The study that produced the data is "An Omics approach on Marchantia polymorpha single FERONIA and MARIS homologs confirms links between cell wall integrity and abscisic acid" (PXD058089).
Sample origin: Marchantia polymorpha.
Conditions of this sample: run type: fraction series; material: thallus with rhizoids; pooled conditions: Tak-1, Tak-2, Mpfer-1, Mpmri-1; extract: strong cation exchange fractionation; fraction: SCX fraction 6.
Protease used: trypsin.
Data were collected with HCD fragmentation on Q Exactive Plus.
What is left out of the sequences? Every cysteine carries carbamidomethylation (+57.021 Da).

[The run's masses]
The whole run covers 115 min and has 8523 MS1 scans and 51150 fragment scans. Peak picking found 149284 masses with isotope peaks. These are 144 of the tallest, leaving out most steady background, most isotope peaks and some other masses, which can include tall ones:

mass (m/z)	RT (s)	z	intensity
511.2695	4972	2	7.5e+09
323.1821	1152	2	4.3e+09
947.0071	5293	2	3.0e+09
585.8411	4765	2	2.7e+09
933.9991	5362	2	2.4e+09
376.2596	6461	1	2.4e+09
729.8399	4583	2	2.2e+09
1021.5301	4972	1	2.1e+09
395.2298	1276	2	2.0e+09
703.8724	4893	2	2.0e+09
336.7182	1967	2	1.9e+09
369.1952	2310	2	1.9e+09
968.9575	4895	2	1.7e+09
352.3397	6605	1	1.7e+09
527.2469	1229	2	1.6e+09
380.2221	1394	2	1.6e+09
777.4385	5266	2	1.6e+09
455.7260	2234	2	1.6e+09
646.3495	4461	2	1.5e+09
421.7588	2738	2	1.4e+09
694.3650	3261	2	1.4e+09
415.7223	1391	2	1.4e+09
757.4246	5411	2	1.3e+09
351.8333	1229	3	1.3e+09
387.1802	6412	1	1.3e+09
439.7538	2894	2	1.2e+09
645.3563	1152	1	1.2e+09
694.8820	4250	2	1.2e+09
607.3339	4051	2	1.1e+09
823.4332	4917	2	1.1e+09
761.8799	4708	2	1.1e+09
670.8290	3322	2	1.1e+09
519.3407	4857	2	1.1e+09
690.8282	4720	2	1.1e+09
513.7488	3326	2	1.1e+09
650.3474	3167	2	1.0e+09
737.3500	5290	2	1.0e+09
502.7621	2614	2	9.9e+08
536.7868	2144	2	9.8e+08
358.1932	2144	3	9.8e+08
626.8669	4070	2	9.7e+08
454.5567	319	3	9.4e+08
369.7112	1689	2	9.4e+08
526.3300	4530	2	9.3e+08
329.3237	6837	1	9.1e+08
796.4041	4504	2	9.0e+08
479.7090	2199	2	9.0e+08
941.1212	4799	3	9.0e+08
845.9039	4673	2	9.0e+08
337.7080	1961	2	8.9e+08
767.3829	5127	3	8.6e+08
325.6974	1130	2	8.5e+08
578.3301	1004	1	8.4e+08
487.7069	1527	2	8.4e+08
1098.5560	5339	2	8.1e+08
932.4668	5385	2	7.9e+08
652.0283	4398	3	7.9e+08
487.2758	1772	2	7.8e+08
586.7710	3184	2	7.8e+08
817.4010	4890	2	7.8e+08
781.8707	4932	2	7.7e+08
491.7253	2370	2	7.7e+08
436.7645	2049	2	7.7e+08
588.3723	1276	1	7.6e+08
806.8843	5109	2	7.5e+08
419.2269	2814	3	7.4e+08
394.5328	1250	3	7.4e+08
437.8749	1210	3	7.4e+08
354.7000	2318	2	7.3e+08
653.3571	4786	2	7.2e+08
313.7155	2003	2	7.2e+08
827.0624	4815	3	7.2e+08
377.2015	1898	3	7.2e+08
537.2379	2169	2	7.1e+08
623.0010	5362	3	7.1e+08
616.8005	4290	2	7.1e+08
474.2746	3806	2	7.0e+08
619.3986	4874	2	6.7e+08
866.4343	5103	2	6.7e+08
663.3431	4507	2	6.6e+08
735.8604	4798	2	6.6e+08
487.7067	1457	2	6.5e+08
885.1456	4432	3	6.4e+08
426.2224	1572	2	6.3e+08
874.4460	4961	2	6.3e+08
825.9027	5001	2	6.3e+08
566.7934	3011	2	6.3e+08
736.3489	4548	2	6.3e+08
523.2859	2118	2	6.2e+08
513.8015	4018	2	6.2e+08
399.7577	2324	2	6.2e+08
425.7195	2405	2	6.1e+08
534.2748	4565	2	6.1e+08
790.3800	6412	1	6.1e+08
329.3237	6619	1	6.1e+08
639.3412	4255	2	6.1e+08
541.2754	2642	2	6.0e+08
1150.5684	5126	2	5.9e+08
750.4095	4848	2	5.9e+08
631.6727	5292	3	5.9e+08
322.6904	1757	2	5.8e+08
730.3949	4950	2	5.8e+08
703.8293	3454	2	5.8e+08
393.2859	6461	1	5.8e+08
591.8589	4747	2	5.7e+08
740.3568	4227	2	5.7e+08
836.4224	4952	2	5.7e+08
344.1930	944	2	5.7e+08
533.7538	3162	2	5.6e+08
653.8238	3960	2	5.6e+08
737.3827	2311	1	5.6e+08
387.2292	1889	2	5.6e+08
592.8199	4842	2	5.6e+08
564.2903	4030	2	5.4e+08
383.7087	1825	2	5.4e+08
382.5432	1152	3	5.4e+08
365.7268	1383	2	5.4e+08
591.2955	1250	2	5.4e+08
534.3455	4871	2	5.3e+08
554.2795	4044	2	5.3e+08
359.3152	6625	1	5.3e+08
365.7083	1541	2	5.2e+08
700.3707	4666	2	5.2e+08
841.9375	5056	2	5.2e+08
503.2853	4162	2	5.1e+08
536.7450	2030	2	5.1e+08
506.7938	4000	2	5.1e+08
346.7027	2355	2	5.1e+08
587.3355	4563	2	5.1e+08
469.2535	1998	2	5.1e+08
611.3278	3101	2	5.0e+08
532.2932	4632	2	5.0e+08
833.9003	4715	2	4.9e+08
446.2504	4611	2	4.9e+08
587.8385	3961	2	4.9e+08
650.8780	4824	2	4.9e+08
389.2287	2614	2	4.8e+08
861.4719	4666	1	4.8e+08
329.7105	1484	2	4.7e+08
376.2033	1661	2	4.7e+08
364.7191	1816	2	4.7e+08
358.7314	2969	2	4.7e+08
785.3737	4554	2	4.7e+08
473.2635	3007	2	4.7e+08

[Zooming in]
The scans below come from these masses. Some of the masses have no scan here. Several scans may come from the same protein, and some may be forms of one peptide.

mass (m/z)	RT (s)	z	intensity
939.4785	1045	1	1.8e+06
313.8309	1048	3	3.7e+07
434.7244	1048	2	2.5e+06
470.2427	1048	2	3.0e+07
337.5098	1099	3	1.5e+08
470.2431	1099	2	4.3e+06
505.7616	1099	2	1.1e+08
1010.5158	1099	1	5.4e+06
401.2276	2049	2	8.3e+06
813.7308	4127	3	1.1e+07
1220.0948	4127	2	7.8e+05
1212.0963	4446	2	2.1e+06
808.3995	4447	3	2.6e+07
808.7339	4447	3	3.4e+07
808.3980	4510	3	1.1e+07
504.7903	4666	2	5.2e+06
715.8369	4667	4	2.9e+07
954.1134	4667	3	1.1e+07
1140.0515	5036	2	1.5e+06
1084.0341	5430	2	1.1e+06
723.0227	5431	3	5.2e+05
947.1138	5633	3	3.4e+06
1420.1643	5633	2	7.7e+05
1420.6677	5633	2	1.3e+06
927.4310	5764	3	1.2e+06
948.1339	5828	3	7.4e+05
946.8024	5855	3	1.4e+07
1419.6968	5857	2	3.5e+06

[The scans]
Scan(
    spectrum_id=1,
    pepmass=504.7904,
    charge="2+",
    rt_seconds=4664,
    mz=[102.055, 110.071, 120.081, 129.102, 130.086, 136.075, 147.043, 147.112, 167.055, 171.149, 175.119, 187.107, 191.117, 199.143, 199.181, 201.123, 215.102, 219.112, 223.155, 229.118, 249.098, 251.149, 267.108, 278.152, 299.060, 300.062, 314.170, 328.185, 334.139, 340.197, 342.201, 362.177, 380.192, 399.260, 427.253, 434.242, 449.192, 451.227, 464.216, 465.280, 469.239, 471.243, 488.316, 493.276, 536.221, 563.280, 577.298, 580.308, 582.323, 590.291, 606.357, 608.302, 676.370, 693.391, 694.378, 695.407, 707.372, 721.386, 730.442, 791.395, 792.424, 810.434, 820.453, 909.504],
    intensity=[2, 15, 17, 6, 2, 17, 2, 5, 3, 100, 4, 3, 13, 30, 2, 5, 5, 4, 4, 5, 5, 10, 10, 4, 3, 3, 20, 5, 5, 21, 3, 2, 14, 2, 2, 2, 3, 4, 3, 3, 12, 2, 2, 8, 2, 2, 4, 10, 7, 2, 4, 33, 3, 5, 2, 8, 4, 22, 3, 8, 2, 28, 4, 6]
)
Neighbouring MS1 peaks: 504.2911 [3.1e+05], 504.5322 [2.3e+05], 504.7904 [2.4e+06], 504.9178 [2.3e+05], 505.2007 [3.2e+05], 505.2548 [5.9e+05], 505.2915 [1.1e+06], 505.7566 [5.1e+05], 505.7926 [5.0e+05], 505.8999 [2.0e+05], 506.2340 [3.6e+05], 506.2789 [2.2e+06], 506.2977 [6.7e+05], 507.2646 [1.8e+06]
Sequence: VVDLIEHIA [very high, 99%]
From: Glyceraldehyde-3-phosphate dehydrogenase (AXG93_4666s1030, A0A176W3A2)
Annotated peaks: imm. E at 102.055 | imm. H at 110.071 | a2 at 171.149 | VD-CO internal at 187.107 | b2 at 199.143 | DL-CO internal at 201.123 | VD internal at 215.102 | HI-CO internal at 223.155 | DL internal at 229.118 | EH-H2O internal at 249.098 | HI internal at 251.149 | EH internal at 267.108 | b3 at 314.170 | VDL internal at 328.185 | y3 at 340.197 | DLI internal at 342.201 | IEH internal at 380.192 | a4 at 399.260 | b4 at 427.253 | y4-H2O at 451.227 | y4 at 469.239 | DLIE internal at 471.243 | LIEH internal at 493.276 | y5 at 582.323 | y6 at 695.407 | y7-H2O at 792.424 | y7 at 810.434 | y8 at 909.504

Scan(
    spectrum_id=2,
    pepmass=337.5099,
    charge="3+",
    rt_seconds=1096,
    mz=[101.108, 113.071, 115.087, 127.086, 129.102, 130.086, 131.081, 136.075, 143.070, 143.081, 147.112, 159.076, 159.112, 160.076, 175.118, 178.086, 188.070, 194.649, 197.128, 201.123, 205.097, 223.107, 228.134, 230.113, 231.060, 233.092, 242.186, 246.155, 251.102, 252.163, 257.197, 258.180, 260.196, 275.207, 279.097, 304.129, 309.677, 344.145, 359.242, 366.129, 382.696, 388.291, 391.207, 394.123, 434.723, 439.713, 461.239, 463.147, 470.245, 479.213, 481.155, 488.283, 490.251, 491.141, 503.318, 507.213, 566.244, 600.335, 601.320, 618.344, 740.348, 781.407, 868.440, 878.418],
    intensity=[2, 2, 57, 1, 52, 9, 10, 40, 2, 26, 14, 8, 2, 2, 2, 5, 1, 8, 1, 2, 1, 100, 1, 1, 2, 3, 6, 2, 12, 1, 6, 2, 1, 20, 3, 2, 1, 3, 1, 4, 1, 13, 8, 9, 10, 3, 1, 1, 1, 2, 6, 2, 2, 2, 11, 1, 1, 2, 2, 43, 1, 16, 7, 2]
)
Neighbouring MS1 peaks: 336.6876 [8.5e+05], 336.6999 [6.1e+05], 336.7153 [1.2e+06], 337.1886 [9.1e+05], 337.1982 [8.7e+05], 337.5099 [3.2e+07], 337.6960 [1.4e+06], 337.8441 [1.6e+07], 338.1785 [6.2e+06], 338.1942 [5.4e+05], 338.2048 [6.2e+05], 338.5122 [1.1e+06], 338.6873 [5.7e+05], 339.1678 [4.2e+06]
Sequence: AASYDDIKK [very high, 99%]
From: Glyceraldehyde-3-phosphate dehydrogenase (AXG93_4666s1030, A0A176W3A2)
Annotated peaks: imm. K at 101.108 | a2 at 115.087 | y1-H2O at 129.102 | y1-NH3 at 130.086 | AS-CO internal at 131.081 | imm. Y at 136.075 | b2 at 143.081 | y1 at 147.112 | AS internal at 159.076 | y3++ at 194.649 | SY-CO internal at 223.107 | b3 at 230.113 | DD internal at 231.060 | SY-H2O internal at 233.092 | IK internal at 242.186 | SY internal at 251.102 | y4++ at 252.163 | y2-H2O at 257.197 | y2-NH3 at 258.180 | y2 at 275.207 | YD internal at 279.097 | y5++ at 309.677 | DDI internal at 344.145 | SYD internal at 366.129 | y6-NH3++ at 382.696 | y3 at 388.291 | y6++ at 391.207 | YDD internal at 394.123 | y7++ at 434.723 | y8-H2O++ at 461.239 | y8++ at 470.245 | SYDD internal at 481.155 | y4 at 503.318 | y5-H2O at 600.335 | y5-NH3 at 601.320 | y5 at 618.344 | y6 at 781.407 | y7 at 868.440

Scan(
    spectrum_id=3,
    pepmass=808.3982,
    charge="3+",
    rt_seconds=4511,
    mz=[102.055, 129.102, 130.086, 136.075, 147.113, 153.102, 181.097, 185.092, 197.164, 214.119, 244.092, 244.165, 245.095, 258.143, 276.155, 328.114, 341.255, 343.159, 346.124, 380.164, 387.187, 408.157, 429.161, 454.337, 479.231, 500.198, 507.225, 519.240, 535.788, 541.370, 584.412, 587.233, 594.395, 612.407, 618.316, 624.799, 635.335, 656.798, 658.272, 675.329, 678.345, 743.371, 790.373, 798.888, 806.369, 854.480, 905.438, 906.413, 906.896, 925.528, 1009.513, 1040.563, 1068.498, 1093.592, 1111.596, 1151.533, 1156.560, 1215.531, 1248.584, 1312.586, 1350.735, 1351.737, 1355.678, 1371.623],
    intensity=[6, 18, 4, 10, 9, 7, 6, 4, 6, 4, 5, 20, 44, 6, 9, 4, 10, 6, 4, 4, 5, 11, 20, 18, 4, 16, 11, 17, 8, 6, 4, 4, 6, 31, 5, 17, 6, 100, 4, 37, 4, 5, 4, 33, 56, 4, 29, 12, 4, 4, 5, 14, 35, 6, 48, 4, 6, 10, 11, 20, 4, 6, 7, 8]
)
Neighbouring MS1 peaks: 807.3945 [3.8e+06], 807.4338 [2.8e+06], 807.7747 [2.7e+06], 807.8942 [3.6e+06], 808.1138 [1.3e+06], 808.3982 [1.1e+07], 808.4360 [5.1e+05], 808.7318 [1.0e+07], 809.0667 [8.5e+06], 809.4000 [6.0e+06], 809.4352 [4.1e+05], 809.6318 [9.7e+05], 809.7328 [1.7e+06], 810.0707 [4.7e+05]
Sequence: KVIISAPSEDAPM(+15.99)YVMGVNEEK [very high, 99%]
From: Glyceraldehyde-3-phosphate dehydrogenase (AXG93_4666s1030, A0A176W3A2)
Annotated peaks: imm. E at 102.055 | y1-H2O at 129.102 | y1-NH3 at 130.086 | imm. Y at 136.075 | y1 at 147.113 | PS internal at 185.092 | VN internal at 214.119 | NE internal at 244.092 | PM(+15.99) internal at 245.095 | y2-H2O at 258.143 | y2 at 276.155 | b3 at 341.255 | VNE internal at 343.159 | y3-H2O at 387.187 | PM(+15.99)Y internal at 408.157 | PSED internal at 429.161 | b4 at 454.337 | PSEDA internal at 500.198 | PM(+15.99)YV internal at 507.225 | y4 at 519.240 | b5 at 541.370 | a6 at 584.412 | b6-H2O at 594.395 | b6 at 612.407 | y11-CH4SO++ at 624.799 | y11++ at 656.798 | y6 at 675.329 | b13++ at 678.345 | y7 at 806.369 | y8 at 905.438 | b9 at 925.528 | b10 at 1040.563 | y9 at 1068.498 | b11-H2O at 1093.592 | b11 at 1111.596 | y10-CH4SO at 1151.533 | y10 at 1215.531 | y11-CH4SO at 1248.584 | y11 at 1312.586 | b13 at 1355.678

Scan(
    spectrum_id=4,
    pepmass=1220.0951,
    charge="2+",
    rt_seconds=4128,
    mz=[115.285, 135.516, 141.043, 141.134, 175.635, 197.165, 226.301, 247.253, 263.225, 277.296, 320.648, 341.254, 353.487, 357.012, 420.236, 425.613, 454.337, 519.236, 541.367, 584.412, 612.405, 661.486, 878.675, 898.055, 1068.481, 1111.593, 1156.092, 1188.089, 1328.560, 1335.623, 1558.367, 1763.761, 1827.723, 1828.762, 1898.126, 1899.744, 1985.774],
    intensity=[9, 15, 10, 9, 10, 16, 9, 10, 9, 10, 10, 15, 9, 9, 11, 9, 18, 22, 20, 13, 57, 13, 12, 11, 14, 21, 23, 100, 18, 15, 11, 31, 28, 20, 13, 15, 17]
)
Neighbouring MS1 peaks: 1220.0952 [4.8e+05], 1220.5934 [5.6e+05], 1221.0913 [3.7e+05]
Compared with scan 3, this peptide measures about 16.00 Da heavier. Shared peaks include scan 3's b3, b4, b5, b6, b11 and y4.
Sequence: KVIISAPSEDAPM(+15.99)YVM(+15.99)GVNEEK [high, 90%]
From: Glyceraldehyde-3-phosphate dehydrogenase (AXG93_4666s1030, A0A176W3A2)
Annotated peaks: b3 at 341.254 | b4 at 454.337 | y4 at 519.236 | b5 at 541.367 | a6 at 584.412 | b6 at 612.405 | b11 at 1111.593 | p-CH4SO++ at 1188.089 | y12-CH4SO at 1335.623 | y16-CH4SO at 1763.761

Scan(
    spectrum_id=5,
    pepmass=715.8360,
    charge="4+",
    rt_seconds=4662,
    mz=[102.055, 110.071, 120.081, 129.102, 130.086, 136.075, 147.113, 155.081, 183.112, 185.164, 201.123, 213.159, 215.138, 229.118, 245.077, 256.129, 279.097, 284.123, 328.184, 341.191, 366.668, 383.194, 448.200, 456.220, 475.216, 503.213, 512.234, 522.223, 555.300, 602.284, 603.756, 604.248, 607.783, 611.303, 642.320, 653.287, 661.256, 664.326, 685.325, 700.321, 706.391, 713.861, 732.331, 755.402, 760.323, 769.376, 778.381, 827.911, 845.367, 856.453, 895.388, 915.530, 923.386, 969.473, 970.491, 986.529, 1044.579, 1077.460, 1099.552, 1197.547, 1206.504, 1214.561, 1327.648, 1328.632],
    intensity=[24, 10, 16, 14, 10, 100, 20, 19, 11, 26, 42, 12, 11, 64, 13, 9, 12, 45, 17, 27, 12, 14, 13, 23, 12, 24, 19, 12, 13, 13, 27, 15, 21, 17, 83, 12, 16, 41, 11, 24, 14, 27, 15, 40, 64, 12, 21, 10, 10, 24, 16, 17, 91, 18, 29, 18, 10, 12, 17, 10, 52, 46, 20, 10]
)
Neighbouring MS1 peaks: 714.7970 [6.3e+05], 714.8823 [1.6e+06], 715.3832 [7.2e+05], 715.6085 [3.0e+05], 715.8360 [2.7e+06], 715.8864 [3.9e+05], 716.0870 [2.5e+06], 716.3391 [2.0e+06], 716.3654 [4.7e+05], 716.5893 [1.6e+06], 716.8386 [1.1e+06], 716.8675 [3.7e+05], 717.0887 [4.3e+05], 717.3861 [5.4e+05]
Sequence: YDSTHGVYPGEVEVIDENTLSVDGHK [very high, 99%]
From: a variant or close relative of Glyceraldehyde-3-phosphate dehydrogenase (AXG93_4666s1030, A0A176W3A2)
Annotated peaks: imm. E at 102.055 | imm. H at 110.071 | y1-H2O at 129.102 | y1-NH3 at 130.086 | imm. Y at 136.075 | y1 at 147.113 | PG internal at 155.081 | LS-H2O internal at 183.112 | VI-CO internal at 185.164 | LS internal at 201.123 | VI internal at 213.159 | TL internal at 215.138 | EV internal at 229.118 | DE internal at 245.077 | b2 at 279.097 | PGE internal at 284.123 | VEV internal at 328.184 | y3 at 341.191 | PGEV internal at 383.194 | y4 at 456.220 | PGEVE internal at 512.234 | b11++ at 603.756 | y11++ at 607.783 | PGEVEV internal at 611.303 | y6 at 642.320 | b12++ at 653.287 | b6 at 661.256 | y12++ at 664.326 | y13++ at 713.861 | a7 at 732.331 | y7 at 755.402 | b7 at 760.323 | y14-H2O++ at 769.376 | y14++ at 778.381 | y15++ at 827.911 | y8 at 856.453 | a8 at 895.388 | b8 at 923.386 | y18++ at 969.473 | y9 at 970.491 | b10 at 1077.460 | b11 at 1206.504 | y11 at 1214.561 | y12 at 1327.648

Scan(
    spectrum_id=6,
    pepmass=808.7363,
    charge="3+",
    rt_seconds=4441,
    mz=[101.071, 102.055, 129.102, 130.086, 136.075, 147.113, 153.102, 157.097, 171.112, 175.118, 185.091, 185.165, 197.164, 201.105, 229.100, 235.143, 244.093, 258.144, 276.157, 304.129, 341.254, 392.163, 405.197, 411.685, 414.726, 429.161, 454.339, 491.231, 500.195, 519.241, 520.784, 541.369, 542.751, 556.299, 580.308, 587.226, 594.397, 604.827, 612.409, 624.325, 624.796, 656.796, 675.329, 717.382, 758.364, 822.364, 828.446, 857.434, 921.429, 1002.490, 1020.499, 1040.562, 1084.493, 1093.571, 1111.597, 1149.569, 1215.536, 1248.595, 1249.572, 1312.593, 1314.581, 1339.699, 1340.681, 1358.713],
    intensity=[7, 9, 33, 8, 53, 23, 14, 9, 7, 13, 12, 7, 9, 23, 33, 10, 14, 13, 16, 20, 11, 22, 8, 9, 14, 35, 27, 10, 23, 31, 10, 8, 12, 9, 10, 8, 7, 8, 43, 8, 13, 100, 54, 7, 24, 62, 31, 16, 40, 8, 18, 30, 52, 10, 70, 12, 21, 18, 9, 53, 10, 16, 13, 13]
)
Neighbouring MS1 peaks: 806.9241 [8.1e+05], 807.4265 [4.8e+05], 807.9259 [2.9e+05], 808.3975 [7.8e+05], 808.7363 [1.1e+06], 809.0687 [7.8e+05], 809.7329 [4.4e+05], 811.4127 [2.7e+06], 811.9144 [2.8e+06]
Sequence: KVIISAPSEDAPMYVM(+15.99)GVNEEK isolated at M+1 [very high, 99%]
From: Glyceraldehyde-3-phosphate dehydrogenase (AXG93_4666s1030, A0A176W3A2)
Annotated peaks: imm. E at 102.055 | y1-H2O at 129.102 | y1-NH3 at 130.086 | imm. Y at 136.075 | y1 at 147.113 | GV internal at 157.097 | PS internal at 185.091 | PM-CO internal at 201.105 | PM internal at 229.100 | NE internal at 244.093 | y2-H2O at 258.144 | y2 at 276.157 | VM(+15.99)G internal at 304.129 | b3 at 341.254 | PMY internal at 392.163 | y3 at 405.197 | y7++ at 411.685 | PSED internal at 429.161 | b4 at 454.339 | PMYV internal at 491.231 | PSEDA internal at 500.195 | y4 at 519.241 | b10++ at 520.784 | b5 at 541.369 | y9++ at 542.751 | b11++ at 556.299 | b6-H2O at 594.397 | b12++ at 604.827 | b6 at 612.409 | y11-CH4SO++ at 624.796 | y11++ at 656.796 | y6 at 675.329 | y7-CH4SO at 758.364 | y7 at 822.364 | y8-CH4SO at 857.434 | y8 at 921.429 | y9-CH4SO at 1020.499 | b10 at 1040.562 | y9 at 1084.493 | b11 at 1111.597 | y10 at 1215.536 | y11-CH4SO at 1248.595 | y11 at 1312.593 | b13 at 1339.699

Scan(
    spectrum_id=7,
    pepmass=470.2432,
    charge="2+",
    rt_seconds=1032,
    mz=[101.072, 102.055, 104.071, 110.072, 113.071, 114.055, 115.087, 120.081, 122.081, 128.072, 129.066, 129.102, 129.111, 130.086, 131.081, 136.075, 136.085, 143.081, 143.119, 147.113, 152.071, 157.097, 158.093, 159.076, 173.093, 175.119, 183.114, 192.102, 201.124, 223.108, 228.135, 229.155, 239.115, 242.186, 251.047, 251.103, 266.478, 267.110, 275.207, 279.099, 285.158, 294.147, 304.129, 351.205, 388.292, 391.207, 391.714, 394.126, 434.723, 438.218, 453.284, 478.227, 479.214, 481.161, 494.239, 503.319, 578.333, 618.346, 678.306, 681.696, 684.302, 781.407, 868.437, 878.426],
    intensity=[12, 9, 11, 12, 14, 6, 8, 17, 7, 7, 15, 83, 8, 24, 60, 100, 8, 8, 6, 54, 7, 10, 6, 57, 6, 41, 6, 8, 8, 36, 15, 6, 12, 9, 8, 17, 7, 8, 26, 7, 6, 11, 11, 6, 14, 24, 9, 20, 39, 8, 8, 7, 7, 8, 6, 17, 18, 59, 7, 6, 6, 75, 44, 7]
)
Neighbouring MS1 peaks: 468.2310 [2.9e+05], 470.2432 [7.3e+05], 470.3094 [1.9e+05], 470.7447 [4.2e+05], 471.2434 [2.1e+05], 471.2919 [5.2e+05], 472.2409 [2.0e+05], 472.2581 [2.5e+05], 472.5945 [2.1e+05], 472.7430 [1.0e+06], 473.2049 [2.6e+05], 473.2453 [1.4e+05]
Against scan 2, the neutral mass is about 71.04 Da lighter. The peaks in common include that scan's y2, y3, y4, y5, y6, y6++, y7 and y7++. Shifted by that mass: that scan's b3 to 159.076 (b2 here).
Sequence: ASYDDIKK [very high, 99%]
From: Glyceraldehyde-3-phosphate dehydrogenase (AXG93_4666s1030, A0A176W3A2)
Annotated peaks: y1-H2O at 129.102 | y1-NH3 at 130.086 | a2 at 131.081 | imm. Y at 136.075 | y1 at 147.113 | b2 at 159.076 | SY-CO internal at 223.108 | IK internal at 242.186 | SY internal at 251.103 | y2 at 275.207 | YD internal at 279.099 | a3 at 294.147 | b3-H2O at 304.129 | y3 at 388.292 | y6++ at 391.207 | YDD internal at 394.126 | y7++ at 434.723 | y4 at 503.319 | y5 at 618.346 | y6 at 781.407 | y7 at 868.437

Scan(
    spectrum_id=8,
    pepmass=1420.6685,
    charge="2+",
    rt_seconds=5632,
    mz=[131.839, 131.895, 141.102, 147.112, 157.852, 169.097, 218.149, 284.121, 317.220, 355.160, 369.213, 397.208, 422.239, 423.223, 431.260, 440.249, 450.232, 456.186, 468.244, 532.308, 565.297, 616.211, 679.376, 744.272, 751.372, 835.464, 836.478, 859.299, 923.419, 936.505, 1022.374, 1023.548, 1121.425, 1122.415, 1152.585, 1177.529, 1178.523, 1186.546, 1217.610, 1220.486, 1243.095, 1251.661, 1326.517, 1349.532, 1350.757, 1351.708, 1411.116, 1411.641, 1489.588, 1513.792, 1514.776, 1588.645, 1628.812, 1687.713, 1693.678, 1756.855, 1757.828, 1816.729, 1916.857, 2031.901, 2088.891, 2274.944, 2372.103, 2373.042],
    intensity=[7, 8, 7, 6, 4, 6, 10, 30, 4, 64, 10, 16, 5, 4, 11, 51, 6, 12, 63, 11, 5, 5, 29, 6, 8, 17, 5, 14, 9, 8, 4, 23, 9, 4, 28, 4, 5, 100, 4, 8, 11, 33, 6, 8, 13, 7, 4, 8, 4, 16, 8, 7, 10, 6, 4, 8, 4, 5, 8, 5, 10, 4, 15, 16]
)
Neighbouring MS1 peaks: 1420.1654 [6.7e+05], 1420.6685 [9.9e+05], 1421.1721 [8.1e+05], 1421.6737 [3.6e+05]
Sequence: APADIPWGDCGADYVVESTGVFTNVAK isolated at M+1 [very high, 99%]
From: Glyceraldehyde-3-phosphate dehydrogenase (AXG93_4666s1030, A0A176W3A2)
Annotated peaks: a2 at 141.102 | y1 at 147.112 | b2 at 169.097 | y2 at 218.149 | PAD internal at 284.121 | y3 at 317.220 | b4 at 355.160 | PADI internal at 397.208 | y4 at 431.260 | a5 at 440.249 | b5-H2O at 450.232 | PWGD internal at 456.186 | b5 at 468.244 | y5 at 532.308 | b6 at 565.297 | y6 at 679.376 | b7 at 751.372 | y8 at 835.464 | b9 at 923.419 | y9 at 936.505 | y10 at 1023.548 | y11 at 1152.585 | y22-H2O++ at 1177.529 | y22++ at 1186.546 | y23++ at 1243.095 | y12 at 1251.661 | b13 at 1326.517 | p-NH3++ at 1411.641 | b14 at 1489.588 | y14 at 1513.792 | b15 at 1588.645 | y15 at 1628.812 | b16 at 1687.713 | y17 at 1756.855 | y19 at 2031.901 | y22 at 2372.103

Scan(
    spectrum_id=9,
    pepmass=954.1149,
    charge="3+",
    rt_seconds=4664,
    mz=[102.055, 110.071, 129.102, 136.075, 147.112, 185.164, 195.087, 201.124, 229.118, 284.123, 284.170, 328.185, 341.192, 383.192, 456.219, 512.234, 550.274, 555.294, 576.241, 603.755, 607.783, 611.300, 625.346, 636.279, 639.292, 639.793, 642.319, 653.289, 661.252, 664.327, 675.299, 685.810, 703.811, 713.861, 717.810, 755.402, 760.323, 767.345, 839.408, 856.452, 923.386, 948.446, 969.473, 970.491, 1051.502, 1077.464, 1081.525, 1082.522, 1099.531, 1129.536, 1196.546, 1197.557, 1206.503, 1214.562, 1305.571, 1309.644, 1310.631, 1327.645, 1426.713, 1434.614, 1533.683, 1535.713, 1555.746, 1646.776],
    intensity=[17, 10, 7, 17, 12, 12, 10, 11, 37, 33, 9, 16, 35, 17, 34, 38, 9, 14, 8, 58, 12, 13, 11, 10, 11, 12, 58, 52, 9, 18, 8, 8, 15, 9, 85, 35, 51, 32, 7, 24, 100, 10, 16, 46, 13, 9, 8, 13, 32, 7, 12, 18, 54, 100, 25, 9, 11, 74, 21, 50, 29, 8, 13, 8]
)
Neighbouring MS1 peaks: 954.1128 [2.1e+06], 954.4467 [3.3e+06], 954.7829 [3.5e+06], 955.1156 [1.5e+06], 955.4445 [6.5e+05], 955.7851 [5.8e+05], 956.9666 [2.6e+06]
Same neutral mass as scan 5, in a different charge state and at about the same time. The peaks in common include scan 5's y8, y9, y11, y11++, y12, y12++, y13++ and y18++.
Sequence: YDSTHGVYPGEVEVIDENTLSVDGHK [very high, 99%]
From: a variant or close relative of Glyceraldehyde-3-phosphate dehydrogenase (AXG93_4666s1030, A0A176W3A2)
Annotated peaks: imm. E at 102.055 | imm. H at 110.071 | y1-H2O at 129.102 | imm. Y at 136.075 | y1 at 147.112 | HG internal at 195.087 | LS internal at 201.124 | EV internal at 229.118 | PGE internal at 284.123 | y2 at 284.170 | VEV internal at 328.185 | y3 at 341.192 | PGEV internal at 383.192 | y4 at 456.219 | PGEVE internal at 512.234 | y10++ at 550.274 | b11++ at 603.755 | y11++ at 607.783 | PGEVEV internal at 611.300 | y6 at 642.319 | b12++ at 653.289 | b6 at 661.252 | y12++ at 664.327 | y13++ at 713.861 | b13++ at 717.810 | y7 at 755.402 | b7 at 760.323 | b14++ at 767.345 | y8 at 856.452 | b8 at 923.386 | y18++ at 969.473 | y9 at 970.491 | b10 at 1077.464 | y10-H2O at 1081.525 | y10 at 1099.531 | y11-H2O at 1196.546 | b11 at 1206.503 | y11 at 1214.562 | b12 at 1305.571 | y12-H2O at 1309.644 | y12 at 1327.645 | y13 at 1426.713 | b13 at 1434.614 | b14 at 1533.683 | y14 at 1555.746 | b15 at 1646.776

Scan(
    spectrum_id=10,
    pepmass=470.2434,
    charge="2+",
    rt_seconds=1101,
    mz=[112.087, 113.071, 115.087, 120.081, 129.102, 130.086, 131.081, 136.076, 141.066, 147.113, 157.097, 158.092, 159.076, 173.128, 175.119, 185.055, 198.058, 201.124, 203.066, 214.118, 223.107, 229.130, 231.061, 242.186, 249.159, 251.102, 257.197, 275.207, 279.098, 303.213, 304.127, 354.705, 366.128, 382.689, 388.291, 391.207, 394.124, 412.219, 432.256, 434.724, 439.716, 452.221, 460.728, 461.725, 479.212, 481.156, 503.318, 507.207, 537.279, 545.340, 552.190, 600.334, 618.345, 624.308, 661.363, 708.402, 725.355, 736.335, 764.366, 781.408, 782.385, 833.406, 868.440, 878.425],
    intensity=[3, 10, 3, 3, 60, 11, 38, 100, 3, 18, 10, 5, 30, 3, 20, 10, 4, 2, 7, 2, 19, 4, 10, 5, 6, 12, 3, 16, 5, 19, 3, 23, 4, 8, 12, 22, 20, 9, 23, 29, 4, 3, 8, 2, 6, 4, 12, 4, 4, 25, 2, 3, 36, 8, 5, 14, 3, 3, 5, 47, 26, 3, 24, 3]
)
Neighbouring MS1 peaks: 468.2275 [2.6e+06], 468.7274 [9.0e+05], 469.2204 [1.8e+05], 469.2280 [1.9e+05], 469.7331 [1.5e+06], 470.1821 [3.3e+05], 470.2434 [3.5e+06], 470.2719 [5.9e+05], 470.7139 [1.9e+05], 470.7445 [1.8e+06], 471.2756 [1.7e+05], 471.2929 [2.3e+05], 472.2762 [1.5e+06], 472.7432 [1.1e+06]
Same precursor as scan 7. Shared peaks include scan 7's y2, y3, y4, y5, y6, y6++, y7 and y7++.
Sequence: ASYDDIKK [very high, 99%]
From: Glyceraldehyde-3-phosphate dehydrogenase (AXG93_4666s1030, A0A176W3A2)
Annotated peaks: y1-H2O at 129.102 | y1-NH3 at 130.086 | a2 at 131.081 | imm. Y at 136.076 | b2-H2O at 141.066 | y1 at 147.113 | b2 at 159.076 | DD-CO internal at 203.066 | SY-CO internal at 223.107 | DD internal at 231.061 | IK internal at 242.186 | SY internal at 251.102 | y2-H2O at 257.197 | y2 at 275.207 | YD internal at 279.098 | b3-H2O at 304.127 | SYD internal at 366.128 | y3 at 388.291 | y6++ at 391.207 | YDD internal at 394.124 | y7++ at 434.724 | p-NH3++ at 461.725 | SYDD internal at 481.156 | y4 at 503.318 | YDDI internal at 507.207 | b5 at 552.190 | y5-H2O at 600.334 | y5 at 618.345 | y6 at 781.408 | y7 at 868.440

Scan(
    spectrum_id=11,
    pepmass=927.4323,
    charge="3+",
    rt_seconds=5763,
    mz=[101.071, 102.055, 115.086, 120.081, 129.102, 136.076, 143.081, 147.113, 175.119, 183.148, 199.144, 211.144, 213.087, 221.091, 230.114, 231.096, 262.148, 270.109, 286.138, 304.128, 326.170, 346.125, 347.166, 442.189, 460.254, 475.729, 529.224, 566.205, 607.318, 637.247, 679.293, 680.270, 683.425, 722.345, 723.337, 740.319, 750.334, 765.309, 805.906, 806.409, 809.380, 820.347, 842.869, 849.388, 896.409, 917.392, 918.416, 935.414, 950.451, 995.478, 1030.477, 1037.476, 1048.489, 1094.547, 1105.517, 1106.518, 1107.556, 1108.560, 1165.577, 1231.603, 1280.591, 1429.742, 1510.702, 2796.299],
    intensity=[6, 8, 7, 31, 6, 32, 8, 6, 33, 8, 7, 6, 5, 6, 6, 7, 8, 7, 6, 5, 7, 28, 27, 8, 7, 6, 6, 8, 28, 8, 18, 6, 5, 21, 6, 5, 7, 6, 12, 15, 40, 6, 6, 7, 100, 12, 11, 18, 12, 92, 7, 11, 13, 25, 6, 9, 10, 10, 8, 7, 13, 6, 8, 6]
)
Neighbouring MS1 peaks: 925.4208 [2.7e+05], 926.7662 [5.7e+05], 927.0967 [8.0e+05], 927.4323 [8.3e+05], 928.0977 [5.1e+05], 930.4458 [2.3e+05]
Sequence: AASETSMSGILGYTEDAVVSSDFIGDR isolated at M+2 [very high, 99%]
From: Glyceraldehyde-3-phosphate dehydrogenase (AXG93_4666s1030, A0A176W3A2)
Annotated peaks: imm. E at 102.055 | a2 at 115.086 | imm. F at 120.081 | imm. Y at 136.076 | b2 at 143.081 | y1 at 175.119 | VV internal at 199.144 | ET-H2O internal at 213.087 | GY internal at 221.091 | b3 at 230.114 | ET internal at 231.096 | DAV internal at 286.138 | TED internal at 346.125 | y3 at 347.166 | b5-H2O at 442.189 | y4 at 460.254 | b6-H2O at 529.224 | y5 at 607.318 | y6 at 722.345 | b8 at 765.309 | y7 at 809.380 | y8 at 896.409 | b10-H2O at 917.392 | b10 at 935.414 | y9 at 995.478 | b11-H2O at 1030.477 | b11 at 1048.489 | y10 at 1094.547 | b12 at 1105.517 | b12 isotope at 1106.518 | y11 at 1165.577 | y12 at 1280.591 | y14 at 1510.702

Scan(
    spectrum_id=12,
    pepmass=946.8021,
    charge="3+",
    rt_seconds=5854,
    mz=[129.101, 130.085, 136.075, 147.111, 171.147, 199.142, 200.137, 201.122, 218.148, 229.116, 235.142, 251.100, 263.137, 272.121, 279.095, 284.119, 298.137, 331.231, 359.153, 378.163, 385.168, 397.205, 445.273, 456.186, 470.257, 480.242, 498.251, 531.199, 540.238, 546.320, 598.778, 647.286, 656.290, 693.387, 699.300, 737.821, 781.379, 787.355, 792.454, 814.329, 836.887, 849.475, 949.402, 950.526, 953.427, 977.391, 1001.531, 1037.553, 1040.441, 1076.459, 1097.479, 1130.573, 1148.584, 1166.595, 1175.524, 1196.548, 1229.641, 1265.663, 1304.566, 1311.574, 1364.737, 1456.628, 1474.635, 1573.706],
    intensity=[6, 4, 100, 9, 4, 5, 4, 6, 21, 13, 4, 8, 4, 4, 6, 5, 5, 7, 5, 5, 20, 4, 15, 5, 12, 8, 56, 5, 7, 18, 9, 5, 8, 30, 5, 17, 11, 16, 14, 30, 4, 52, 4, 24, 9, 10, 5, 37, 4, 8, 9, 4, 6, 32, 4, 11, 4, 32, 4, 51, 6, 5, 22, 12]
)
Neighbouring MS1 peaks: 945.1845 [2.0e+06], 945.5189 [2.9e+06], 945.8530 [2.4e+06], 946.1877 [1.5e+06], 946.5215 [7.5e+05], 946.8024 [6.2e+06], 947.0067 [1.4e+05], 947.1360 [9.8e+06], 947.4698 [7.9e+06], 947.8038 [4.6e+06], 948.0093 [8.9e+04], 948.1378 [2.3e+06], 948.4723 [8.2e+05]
Sequence: TPADIPWGDSGVDYVVESTGVFTNIAK [very high, 98%]
From: a variant or close relative of Glyceraldehyde-3-phosphate dehydrogenase (AXG93_4666s1030, A0A176W3A2)
Annotated peaks: y1-H2O at 129.101 | y1-NH3 at 130.085 | imm. Y at 136.075 | y1 at 147.111 | VV-CO internal at 171.147 | VV internal at 199.142 | y2-H2O at 200.137 | y2-NH3 at 201.122 | y2 at 218.148 | DI internal at 229.116 | YV-CO internal at 235.142 | DY-CO internal at 251.100 | YV internal at 263.137 | GVD internal at 272.121 | DY internal at 279.095 | y3 at 331.231 | DSGV internal at 359.153 | VDY internal at 378.163 | b4 at 385.168 | PADI internal at 397.205 | y4 at 445.273 | PWGD internal at 456.186 | a5 at 470.257 | b5-H2O at 480.242 | b5 at 498.251 | y5 at 546.320 | y6 at 693.387 | b7 at 781.379 | y7 at 792.454 | y8 at 849.475 | y9 at 950.526 | b9 at 953.427 | y10 at 1037.553 | b11 at 1097.479 | y11-H2O at 1148.584 | y11 at 1166.595 | b12 at 1196.548 | y12 at 1265.663 | b13 at 1311.574 | y13 at 1364.737 | b14-H2O at 1456.628 | b14 at 1474.635 | b15 at 1573.706

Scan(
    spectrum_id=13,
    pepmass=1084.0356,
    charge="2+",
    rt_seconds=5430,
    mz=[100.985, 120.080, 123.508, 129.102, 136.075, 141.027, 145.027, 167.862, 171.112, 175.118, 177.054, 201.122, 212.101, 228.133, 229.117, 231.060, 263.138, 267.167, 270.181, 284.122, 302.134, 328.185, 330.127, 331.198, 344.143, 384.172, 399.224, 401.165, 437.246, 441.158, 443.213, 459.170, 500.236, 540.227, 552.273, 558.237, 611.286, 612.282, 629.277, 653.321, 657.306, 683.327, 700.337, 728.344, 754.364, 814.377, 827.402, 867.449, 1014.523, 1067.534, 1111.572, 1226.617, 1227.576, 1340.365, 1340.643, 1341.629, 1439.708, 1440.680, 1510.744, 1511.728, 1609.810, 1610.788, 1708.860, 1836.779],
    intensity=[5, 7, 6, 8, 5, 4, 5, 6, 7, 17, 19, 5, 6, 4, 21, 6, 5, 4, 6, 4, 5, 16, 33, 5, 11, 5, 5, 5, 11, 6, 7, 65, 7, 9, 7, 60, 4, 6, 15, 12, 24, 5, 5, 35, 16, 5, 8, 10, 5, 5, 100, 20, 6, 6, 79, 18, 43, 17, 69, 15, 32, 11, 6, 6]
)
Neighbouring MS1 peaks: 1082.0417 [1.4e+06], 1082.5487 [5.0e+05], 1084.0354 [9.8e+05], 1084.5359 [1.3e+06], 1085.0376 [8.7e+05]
Sequence: DDVEVVAVNDPFLTTDYVR [very high, 99%]
From: Glyceraldehyde-3-phosphate dehydrogenase (AXG93_4666s1030, A0A176W3A2)
Annotated peaks: imm. F at 120.080 | imm. Y at 136.075 | VA internal at 171.112 | y1 at 175.118 | VE-CO internal at 201.122 | VE internal at 229.117 | b2 at 231.060 | YV internal at 263.138 | VVA internal at 270.181 | a3 at 302.134 | VEV internal at 328.185 | b3 at 330.127 | DVE internal at 344.143 | EVVA internal at 399.224 | y3 at 437.246 | b4-H2O at 441.158 | DVEV internal at 443.213 | b4 at 459.170 | b5-H2O at 540.227 | y4 at 552.273 | b5 at 558.237 | y5 at 653.321 | b6 at 657.306 | b7 at 728.344 | y6 at 754.364 | b8 at 827.402 | y7 at 867.449 | y8 at 1014.523 | y9 at 1111.572 | y11 at 1340.643 | y12 at 1439.708 | y13 at 1510.744 | y14 at 1609.810

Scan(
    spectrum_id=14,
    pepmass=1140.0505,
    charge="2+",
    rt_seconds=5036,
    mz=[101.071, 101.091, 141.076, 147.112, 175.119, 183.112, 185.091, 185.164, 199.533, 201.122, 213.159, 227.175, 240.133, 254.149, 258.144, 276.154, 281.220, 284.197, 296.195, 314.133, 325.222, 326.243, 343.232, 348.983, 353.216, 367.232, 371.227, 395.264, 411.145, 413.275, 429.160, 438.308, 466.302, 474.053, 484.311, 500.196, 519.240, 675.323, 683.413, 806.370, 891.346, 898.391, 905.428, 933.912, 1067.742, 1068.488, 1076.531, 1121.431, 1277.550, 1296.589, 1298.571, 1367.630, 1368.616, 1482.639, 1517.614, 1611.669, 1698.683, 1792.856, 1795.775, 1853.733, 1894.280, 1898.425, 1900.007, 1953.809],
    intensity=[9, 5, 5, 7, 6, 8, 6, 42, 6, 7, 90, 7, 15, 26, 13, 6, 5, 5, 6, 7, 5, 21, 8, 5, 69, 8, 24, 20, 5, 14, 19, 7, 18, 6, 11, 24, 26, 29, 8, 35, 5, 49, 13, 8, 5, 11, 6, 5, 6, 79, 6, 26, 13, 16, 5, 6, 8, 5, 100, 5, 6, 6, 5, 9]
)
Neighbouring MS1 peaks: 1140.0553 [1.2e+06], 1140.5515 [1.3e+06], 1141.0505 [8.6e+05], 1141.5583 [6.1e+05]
Against scan 3, the neutral mass is about 144.09 Da lighter. Shared peaks include scan 3's y1, y2, y4, y6, y7, y8 and y9.
Sequence: VIISAPSEDAPMYVMGVNEEK [very high, 99%]
From: Glyceraldehyde-3-phosphate dehydrogenase (AXG93_4666s1030, A0A176W3A2)
Annotated peaks: y1 at 147.112 | IS-H2O internal at 183.112 | PS internal at 185.091 | a2 at 185.164 | IS internal at 201.122 | b2 at 213.159 | II internal at 227.175 | y2-H2O at 258.144 | y2 at 276.154 | PSE internal at 314.133 | b3 at 326.243 | b4-H2O at 395.264 | b4 at 413.275 | PSED internal at 429.160 | b5-H2O at 466.302 | b5 at 484.311 | PSEDA internal at 500.196 | y4 at 519.240 | y6 at 675.323 | y7 at 806.370 | y16++ at 898.391 | y8 at 905.428 | y17++ at 933.912 | y9 at 1068.488 | y11 at 1296.589 | y12 at 1367.630 | y13 at 1482.639 | y16 at 1795.775

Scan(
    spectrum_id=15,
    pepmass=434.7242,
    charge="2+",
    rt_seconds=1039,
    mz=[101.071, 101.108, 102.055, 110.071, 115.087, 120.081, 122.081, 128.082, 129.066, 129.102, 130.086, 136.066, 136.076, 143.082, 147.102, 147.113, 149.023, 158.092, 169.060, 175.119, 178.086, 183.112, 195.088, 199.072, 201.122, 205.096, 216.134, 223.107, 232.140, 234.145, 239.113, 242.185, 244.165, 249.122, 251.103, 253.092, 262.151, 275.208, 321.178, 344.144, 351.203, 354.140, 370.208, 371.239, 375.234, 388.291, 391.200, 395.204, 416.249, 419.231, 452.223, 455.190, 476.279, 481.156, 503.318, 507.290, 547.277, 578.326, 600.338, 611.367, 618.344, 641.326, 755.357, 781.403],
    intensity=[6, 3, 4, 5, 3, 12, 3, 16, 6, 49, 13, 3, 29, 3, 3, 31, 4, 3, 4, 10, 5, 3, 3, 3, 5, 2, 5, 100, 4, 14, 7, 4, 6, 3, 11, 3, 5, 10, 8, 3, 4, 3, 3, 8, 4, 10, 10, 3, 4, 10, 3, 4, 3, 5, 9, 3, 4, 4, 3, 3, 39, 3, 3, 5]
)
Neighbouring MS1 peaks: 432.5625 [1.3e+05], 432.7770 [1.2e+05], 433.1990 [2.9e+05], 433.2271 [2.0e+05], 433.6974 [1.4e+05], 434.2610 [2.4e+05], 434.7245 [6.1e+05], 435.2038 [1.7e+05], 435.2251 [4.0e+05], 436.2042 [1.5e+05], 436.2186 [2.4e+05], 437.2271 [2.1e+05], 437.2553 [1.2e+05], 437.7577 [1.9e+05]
Compared with scan 7, the neutral mass is about 71.04 Da lighter. The two peak together, so the shorter may have broken off the longer in the ion source. Shared peaks include that scan's y1, y2, y3, y4, y5 and y6.
Sequence: SYDDIKK [very high, 99%]
From: Glyceraldehyde-3-phosphate dehydrogenase (AXG93_4666s1030, A0A176W3A2)
Annotated peaks: imm. K at 101.108 | y1-H2O at 129.102 | y1-NH3 at 130.086 | imm. Y at 136.076 | y1 at 147.113 | a2 at 223.107 | IK internal at 242.185 | b2 at 251.103 | y2 at 275.208 | DDI internal at 344.144 | y3 at 388.291 | b4 at 481.156 | y4 at 503.318 | y5-H2O at 600.338 | y5 at 618.344 | y6 at 781.403

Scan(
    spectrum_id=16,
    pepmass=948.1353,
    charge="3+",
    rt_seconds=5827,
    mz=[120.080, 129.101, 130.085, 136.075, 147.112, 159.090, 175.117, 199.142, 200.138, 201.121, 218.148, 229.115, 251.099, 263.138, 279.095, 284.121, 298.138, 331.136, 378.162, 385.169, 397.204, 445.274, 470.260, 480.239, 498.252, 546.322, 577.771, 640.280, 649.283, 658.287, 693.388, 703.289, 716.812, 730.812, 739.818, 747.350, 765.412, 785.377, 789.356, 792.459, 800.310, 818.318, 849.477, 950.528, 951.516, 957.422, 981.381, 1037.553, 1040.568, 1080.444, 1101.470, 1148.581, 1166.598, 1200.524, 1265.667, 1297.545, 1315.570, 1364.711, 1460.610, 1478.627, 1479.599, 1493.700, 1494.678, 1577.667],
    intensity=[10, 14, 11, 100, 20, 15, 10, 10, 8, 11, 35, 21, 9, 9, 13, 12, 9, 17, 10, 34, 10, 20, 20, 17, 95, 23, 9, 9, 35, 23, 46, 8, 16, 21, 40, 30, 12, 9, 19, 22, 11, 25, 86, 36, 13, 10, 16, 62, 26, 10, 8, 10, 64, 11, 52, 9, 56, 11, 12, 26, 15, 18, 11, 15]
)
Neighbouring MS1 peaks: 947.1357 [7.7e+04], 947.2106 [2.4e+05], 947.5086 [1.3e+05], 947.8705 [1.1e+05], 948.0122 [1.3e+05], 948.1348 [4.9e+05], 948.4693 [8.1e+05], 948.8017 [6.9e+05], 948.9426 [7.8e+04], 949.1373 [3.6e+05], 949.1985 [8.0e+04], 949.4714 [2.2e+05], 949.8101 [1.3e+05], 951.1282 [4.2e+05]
Relative to scan 12, the neutral mass is about 4.00 Da heavier. The peaks in common include that scan's y5, y6, y7, y8, y9, y10, y11 and y12. Moved by the same mass: scan 12's b7 to 785.377, b9 to 957.422, b11 to 1101.470, b13 to 1315.570, b14 to 1478.627.
Sequence: TPADIPW(+3.99)GDSGVDYVVESTGVFTNIAK [high, 85%]
From: a variant or close relative of Glyceraldehyde-3-phosphate dehydrogenase (AXG93_4666s1030, A0A176W3A2)
Annotated peaks: imm. F at 120.080 | y1-H2O at 129.101 | y1-NH3 at 130.085 | imm. Y at 136.075 | y1 at 147.112 | imm. W at 159.090 | VV internal at 199.142 | y2-H2O at 200.138 | y2-NH3 at 201.121 | y2 at 218.148 | DI internal at 229.115 | DY-CO internal at 251.099 | YV internal at 263.138 | DY internal at 279.095 | PAD internal at 284.121 | VDY internal at 378.162 | b4 at 385.169 | PADI internal at 397.204 | y4 at 445.274 | a5 at 470.260 | b5-H2O at 480.239 | b5 at 498.252 | y5 at 546.322 | y6 at 693.388 | b7 at 785.377 | y7 at 792.459 | y8 at 849.477 | y9 at 950.528 | b9 at 957.422 | y10 at 1037.553 | b11 at 1101.470 | y11-H2O at 1148.581 | y11 at 1166.598 | y12 at 1265.667 | b13 at 1315.570 | b14-H2O at 1460.610 | b14 at 1478.627

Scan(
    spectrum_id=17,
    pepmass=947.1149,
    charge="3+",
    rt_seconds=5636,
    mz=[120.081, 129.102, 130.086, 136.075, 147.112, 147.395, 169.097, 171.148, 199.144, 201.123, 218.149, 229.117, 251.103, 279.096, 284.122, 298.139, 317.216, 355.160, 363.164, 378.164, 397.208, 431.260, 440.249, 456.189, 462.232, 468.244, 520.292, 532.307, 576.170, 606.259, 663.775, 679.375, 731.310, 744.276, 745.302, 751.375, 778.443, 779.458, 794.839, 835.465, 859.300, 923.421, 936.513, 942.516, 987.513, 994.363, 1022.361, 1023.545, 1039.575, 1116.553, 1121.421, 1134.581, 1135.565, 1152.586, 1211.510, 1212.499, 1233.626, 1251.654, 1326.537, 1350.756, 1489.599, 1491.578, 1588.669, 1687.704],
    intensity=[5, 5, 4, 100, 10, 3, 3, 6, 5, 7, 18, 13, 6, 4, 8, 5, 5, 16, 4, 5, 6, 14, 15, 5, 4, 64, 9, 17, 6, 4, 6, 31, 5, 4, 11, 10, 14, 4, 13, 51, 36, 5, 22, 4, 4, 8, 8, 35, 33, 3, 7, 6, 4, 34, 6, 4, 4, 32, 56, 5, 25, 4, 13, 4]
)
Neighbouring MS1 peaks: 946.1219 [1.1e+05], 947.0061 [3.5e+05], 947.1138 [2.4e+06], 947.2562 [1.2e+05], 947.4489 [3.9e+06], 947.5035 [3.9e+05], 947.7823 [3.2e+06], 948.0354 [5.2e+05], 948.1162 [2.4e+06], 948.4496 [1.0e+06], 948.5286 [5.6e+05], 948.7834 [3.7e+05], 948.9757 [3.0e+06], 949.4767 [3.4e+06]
Sequence: APADIPWGDCGADYVVESTGVFTNVAK [very high, 98%]
From: Glyceraldehyde-3-phosphate dehydrogenase (AXG93_4666s1030, A0A176W3A2)
Annotated peaks: imm. F at 120.081 | y1-H2O at 129.102 | y1-NH3 at 130.086 | imm. Y at 136.075 | y1 at 147.112 | b2 at 169.097 | VV-CO internal at 171.148 | VV internal at 199.144 | y2-NH3 at 201.123 | y2 at 218.149 | DI internal at 229.117 | DY-CO internal at 251.103 | DY internal at 279.096 | PAD internal at 284.122 | y3 at 317.216 | b4 at 355.160 | FTN internal at 363.164 | DYV internal at 378.164 | PADI internal at 397.208 | y4 at 431.260 | a5 at 440.249 | PWGD internal at 456.189 | VFTN internal at 462.232 | b5 at 468.244 | y5 at 532.307 | y6 at 679.375 | b7 at 751.375 | y7 at 778.443 | y8 at 835.465 | b9 at 923.421 | y9 at 936.513 | y10 at 1023.545 | y11-H2O at 1134.581 | y11-NH3 at 1135.565 | y11 at 1152.586 | b12 at 1211.510 | y12 at 1251.654 | b13 at 1326.537 | b14 at 1489.599 | b15 at 1588.669

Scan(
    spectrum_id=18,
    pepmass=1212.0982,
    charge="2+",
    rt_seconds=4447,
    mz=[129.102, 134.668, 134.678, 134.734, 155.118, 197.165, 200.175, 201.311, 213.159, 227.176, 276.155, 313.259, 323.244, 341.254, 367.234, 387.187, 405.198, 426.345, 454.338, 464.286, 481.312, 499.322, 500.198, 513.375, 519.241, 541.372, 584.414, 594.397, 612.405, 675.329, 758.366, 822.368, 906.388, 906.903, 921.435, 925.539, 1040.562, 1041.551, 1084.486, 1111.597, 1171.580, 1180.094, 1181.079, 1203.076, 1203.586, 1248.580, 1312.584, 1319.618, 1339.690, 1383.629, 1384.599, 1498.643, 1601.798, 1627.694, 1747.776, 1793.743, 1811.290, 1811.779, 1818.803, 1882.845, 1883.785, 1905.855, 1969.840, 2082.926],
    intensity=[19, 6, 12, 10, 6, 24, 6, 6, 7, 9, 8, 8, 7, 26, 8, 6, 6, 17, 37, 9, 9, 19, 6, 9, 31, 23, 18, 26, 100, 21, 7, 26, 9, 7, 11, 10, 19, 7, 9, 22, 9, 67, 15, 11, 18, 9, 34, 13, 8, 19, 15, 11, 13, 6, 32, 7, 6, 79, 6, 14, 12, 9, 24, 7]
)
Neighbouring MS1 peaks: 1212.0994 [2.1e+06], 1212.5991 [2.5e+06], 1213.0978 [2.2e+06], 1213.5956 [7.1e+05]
The same neutral mass as scan 3, at another charge. A modification may sit on another residue here, which would move the fragments between the two sites. Shared peaks include that scan's b6, b9, b10, b11, y2, y4, y6 and y11.
Sequence: KVIISAPSEDAPMYVM(+15.99)GVNEEK [very high, 99%]
From: Glyceraldehyde-3-phosphate dehydrogenase (AXG93_4666s1030, A0A176W3A2)
Annotated peaks: y1-H2O at 129.102 | a2 at 200.175 | VI internal at 213.159 | II internal at 227.176 | y2 at 276.155 | a3 at 313.259 | b3-H2O at 323.244 | b3 at 341.254 | y3-H2O at 387.187 | y3 at 405.198 | a4 at 426.345 | b4 at 454.338 | PSEDA internal at 500.198 | a5 at 513.375 | y4 at 519.241 | b5 at 541.372 | a6 at 584.414 | b6-H2O at 594.397 | b6 at 612.405 | y6 at 675.329 | y7-CH4SO at 758.366 | y7 at 822.368 | y16++ at 906.388 | y8 at 921.435 | b9 at 925.539 | b10 at 1040.562 | y9 at 1084.486 | b11 at 1111.597 | p-CH4SO++ at 1180.094 | p-H2O++ at 1203.076 | p-NH3++ at 1203.586 | y11 at 1312.584 | b13 at 1339.690 | y12 at 1383.629 | y13 at 1498.643 | b15 at 1601.798 | y14 at 1627.694 | y16-CH4SO at 1747.776 | y16-H2O at 1793.743 | y16 at 1811.779 | y18-CH4SO at 1905.855 | y18 at 1969.840 | y19 at 2082.926

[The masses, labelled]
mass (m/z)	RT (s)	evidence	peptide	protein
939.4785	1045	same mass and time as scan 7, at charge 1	ASYDDIKK	Glyceraldehyde-3-phosphate dehydrogenase (A0A176W3A2)
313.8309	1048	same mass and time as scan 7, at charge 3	ASYDDIKK	Glyceraldehyde-3-phosphate dehydrogenase (A0A176W3A2)
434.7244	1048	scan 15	SYDDIKK	Glyceraldehyde-3-phosphate dehydrogenase (A0A176W3A2)
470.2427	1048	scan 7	ASYDDIKK	Glyceraldehyde-3-phosphate dehydrogenase (A0A176W3A2)
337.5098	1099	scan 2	AASYDDIKK	Glyceraldehyde-3-phosphate dehydrogenase (A0A176W3A2)
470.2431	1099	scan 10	ASYDDIKK	Glyceraldehyde-3-phosphate dehydrogenase (A0A176W3A2)
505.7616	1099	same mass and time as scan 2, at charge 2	AASYDDIKK	Glyceraldehyde-3-phosphate dehydrogenase (A0A176W3A2)
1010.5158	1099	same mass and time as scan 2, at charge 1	AASYDDIKK	Glyceraldehyde-3-phosphate dehydrogenase (A0A176W3A2)
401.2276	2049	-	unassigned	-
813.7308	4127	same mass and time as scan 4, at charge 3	KVIISAPSEDAPM(+15.99)YVM(+15.99)GVNEEK	Glyceraldehyde-3-phosphate dehydrogenase (A0A176W3A2)
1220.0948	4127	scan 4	KVIISAPSEDAPM(+15.99)YVM(+15.99)GVNEEK	Glyceraldehyde-3-phosphate dehydrogenase (A0A176W3A2)
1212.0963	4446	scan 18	KVIISAPSEDAPMYVM(+15.99)GVNEEK	Glyceraldehyde-3-phosphate dehydrogenase (A0A176W3A2)
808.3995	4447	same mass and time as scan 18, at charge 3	KVIISAPSEDAPMYVM(+15.99)GVNEEK	Glyceraldehyde-3-phosphate dehydrogenase (A0A176W3A2)
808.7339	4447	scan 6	KVIISAPSEDAPMYVM(+15.99)GVNEEK isolated at M+1	Glyceraldehyde-3-phosphate dehydrogenase (A0A176W3A2)
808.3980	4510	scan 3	KVIISAPSEDAPM(+15.99)YVMGVNEEK	Glyceraldehyde-3-phosphate dehydrogenase (A0A176W3A2)
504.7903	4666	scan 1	VVDLIEHIA	Glyceraldehyde-3-phosphate dehydrogenase (A0A176W3A2)
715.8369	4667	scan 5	YDSTHGVYPGEVEVIDENTLSVDGHK	a variant or close relative of Glyceraldehyde-3-phosphate dehydrogenase (A0A176W3A2)
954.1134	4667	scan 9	YDSTHGVYPGEVEVIDENTLSVDGHK	a variant or close relative of Glyceraldehyde-3-phosphate dehydrogenase (A0A176W3A2)
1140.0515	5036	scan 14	VIISAPSEDAPMYVMGVNEEK	Glyceraldehyde-3-phosphate dehydrogenase (A0A176W3A2)
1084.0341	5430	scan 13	DDVEVVAVNDPFLTTDYVR	Glyceraldehyde-3-phosphate dehydrogenase (A0A176W3A2)
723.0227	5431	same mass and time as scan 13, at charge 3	DDVEVVAVNDPFLTTDYVR	Glyceraldehyde-3-phosphate dehydrogenase (A0A176W3A2)
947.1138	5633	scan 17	APADIPWGDCGADYVVESTGVFTNVAK	Glyceraldehyde-3-phosphate dehydrogenase (A0A176W3A2)
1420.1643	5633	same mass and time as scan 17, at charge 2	APADIPWGDCGADYVVESTGVFTNVAK	Glyceraldehyde-3-phosphate dehydrogenase (A0A176W3A2)
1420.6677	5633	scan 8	APADIPWGDCGADYVVESTGVFTNVAK isolated at M+1	Glyceraldehyde-3-phosphate dehydrogenase (A0A176W3A2)
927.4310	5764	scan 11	AASETSMSGILGYTEDAVVSSDFIGDR isolated at M+2	Glyceraldehyde-3-phosphate dehydrogenase (A0A176W3A2)
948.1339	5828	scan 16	TPADIPW(+3.99)GDSGVDYVVESTGVFTNIAK	a variant or close relative of Glyceraldehyde-3-phosphate dehydrogenase (A0A176W3A2)
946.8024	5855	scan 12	TPADIPWGDSGVDYVVESTGVFTNIAK	a variant or close relative of Glyceraldehyde-3-phosphate dehydrogenase (A0A176W3A2)
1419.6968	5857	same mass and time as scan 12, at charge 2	TPADIPWGDSGVDYVVESTGVFTNIAK	a variant or close relative of Glyceraldehyde-3-phosphate dehydrogenase (A0A176W3A2)

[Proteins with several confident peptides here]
- Scans 1, 2, 3, 4, 5, 6, 7, 8, 9, 10, 11, 12, 13, 14, 15, 16, 17 and 18: 11 peptides of Glyceraldehyde-3-phosphate dehydrogenase (AXG93_4666s1030, A0A176W3A2) or of its close relatives.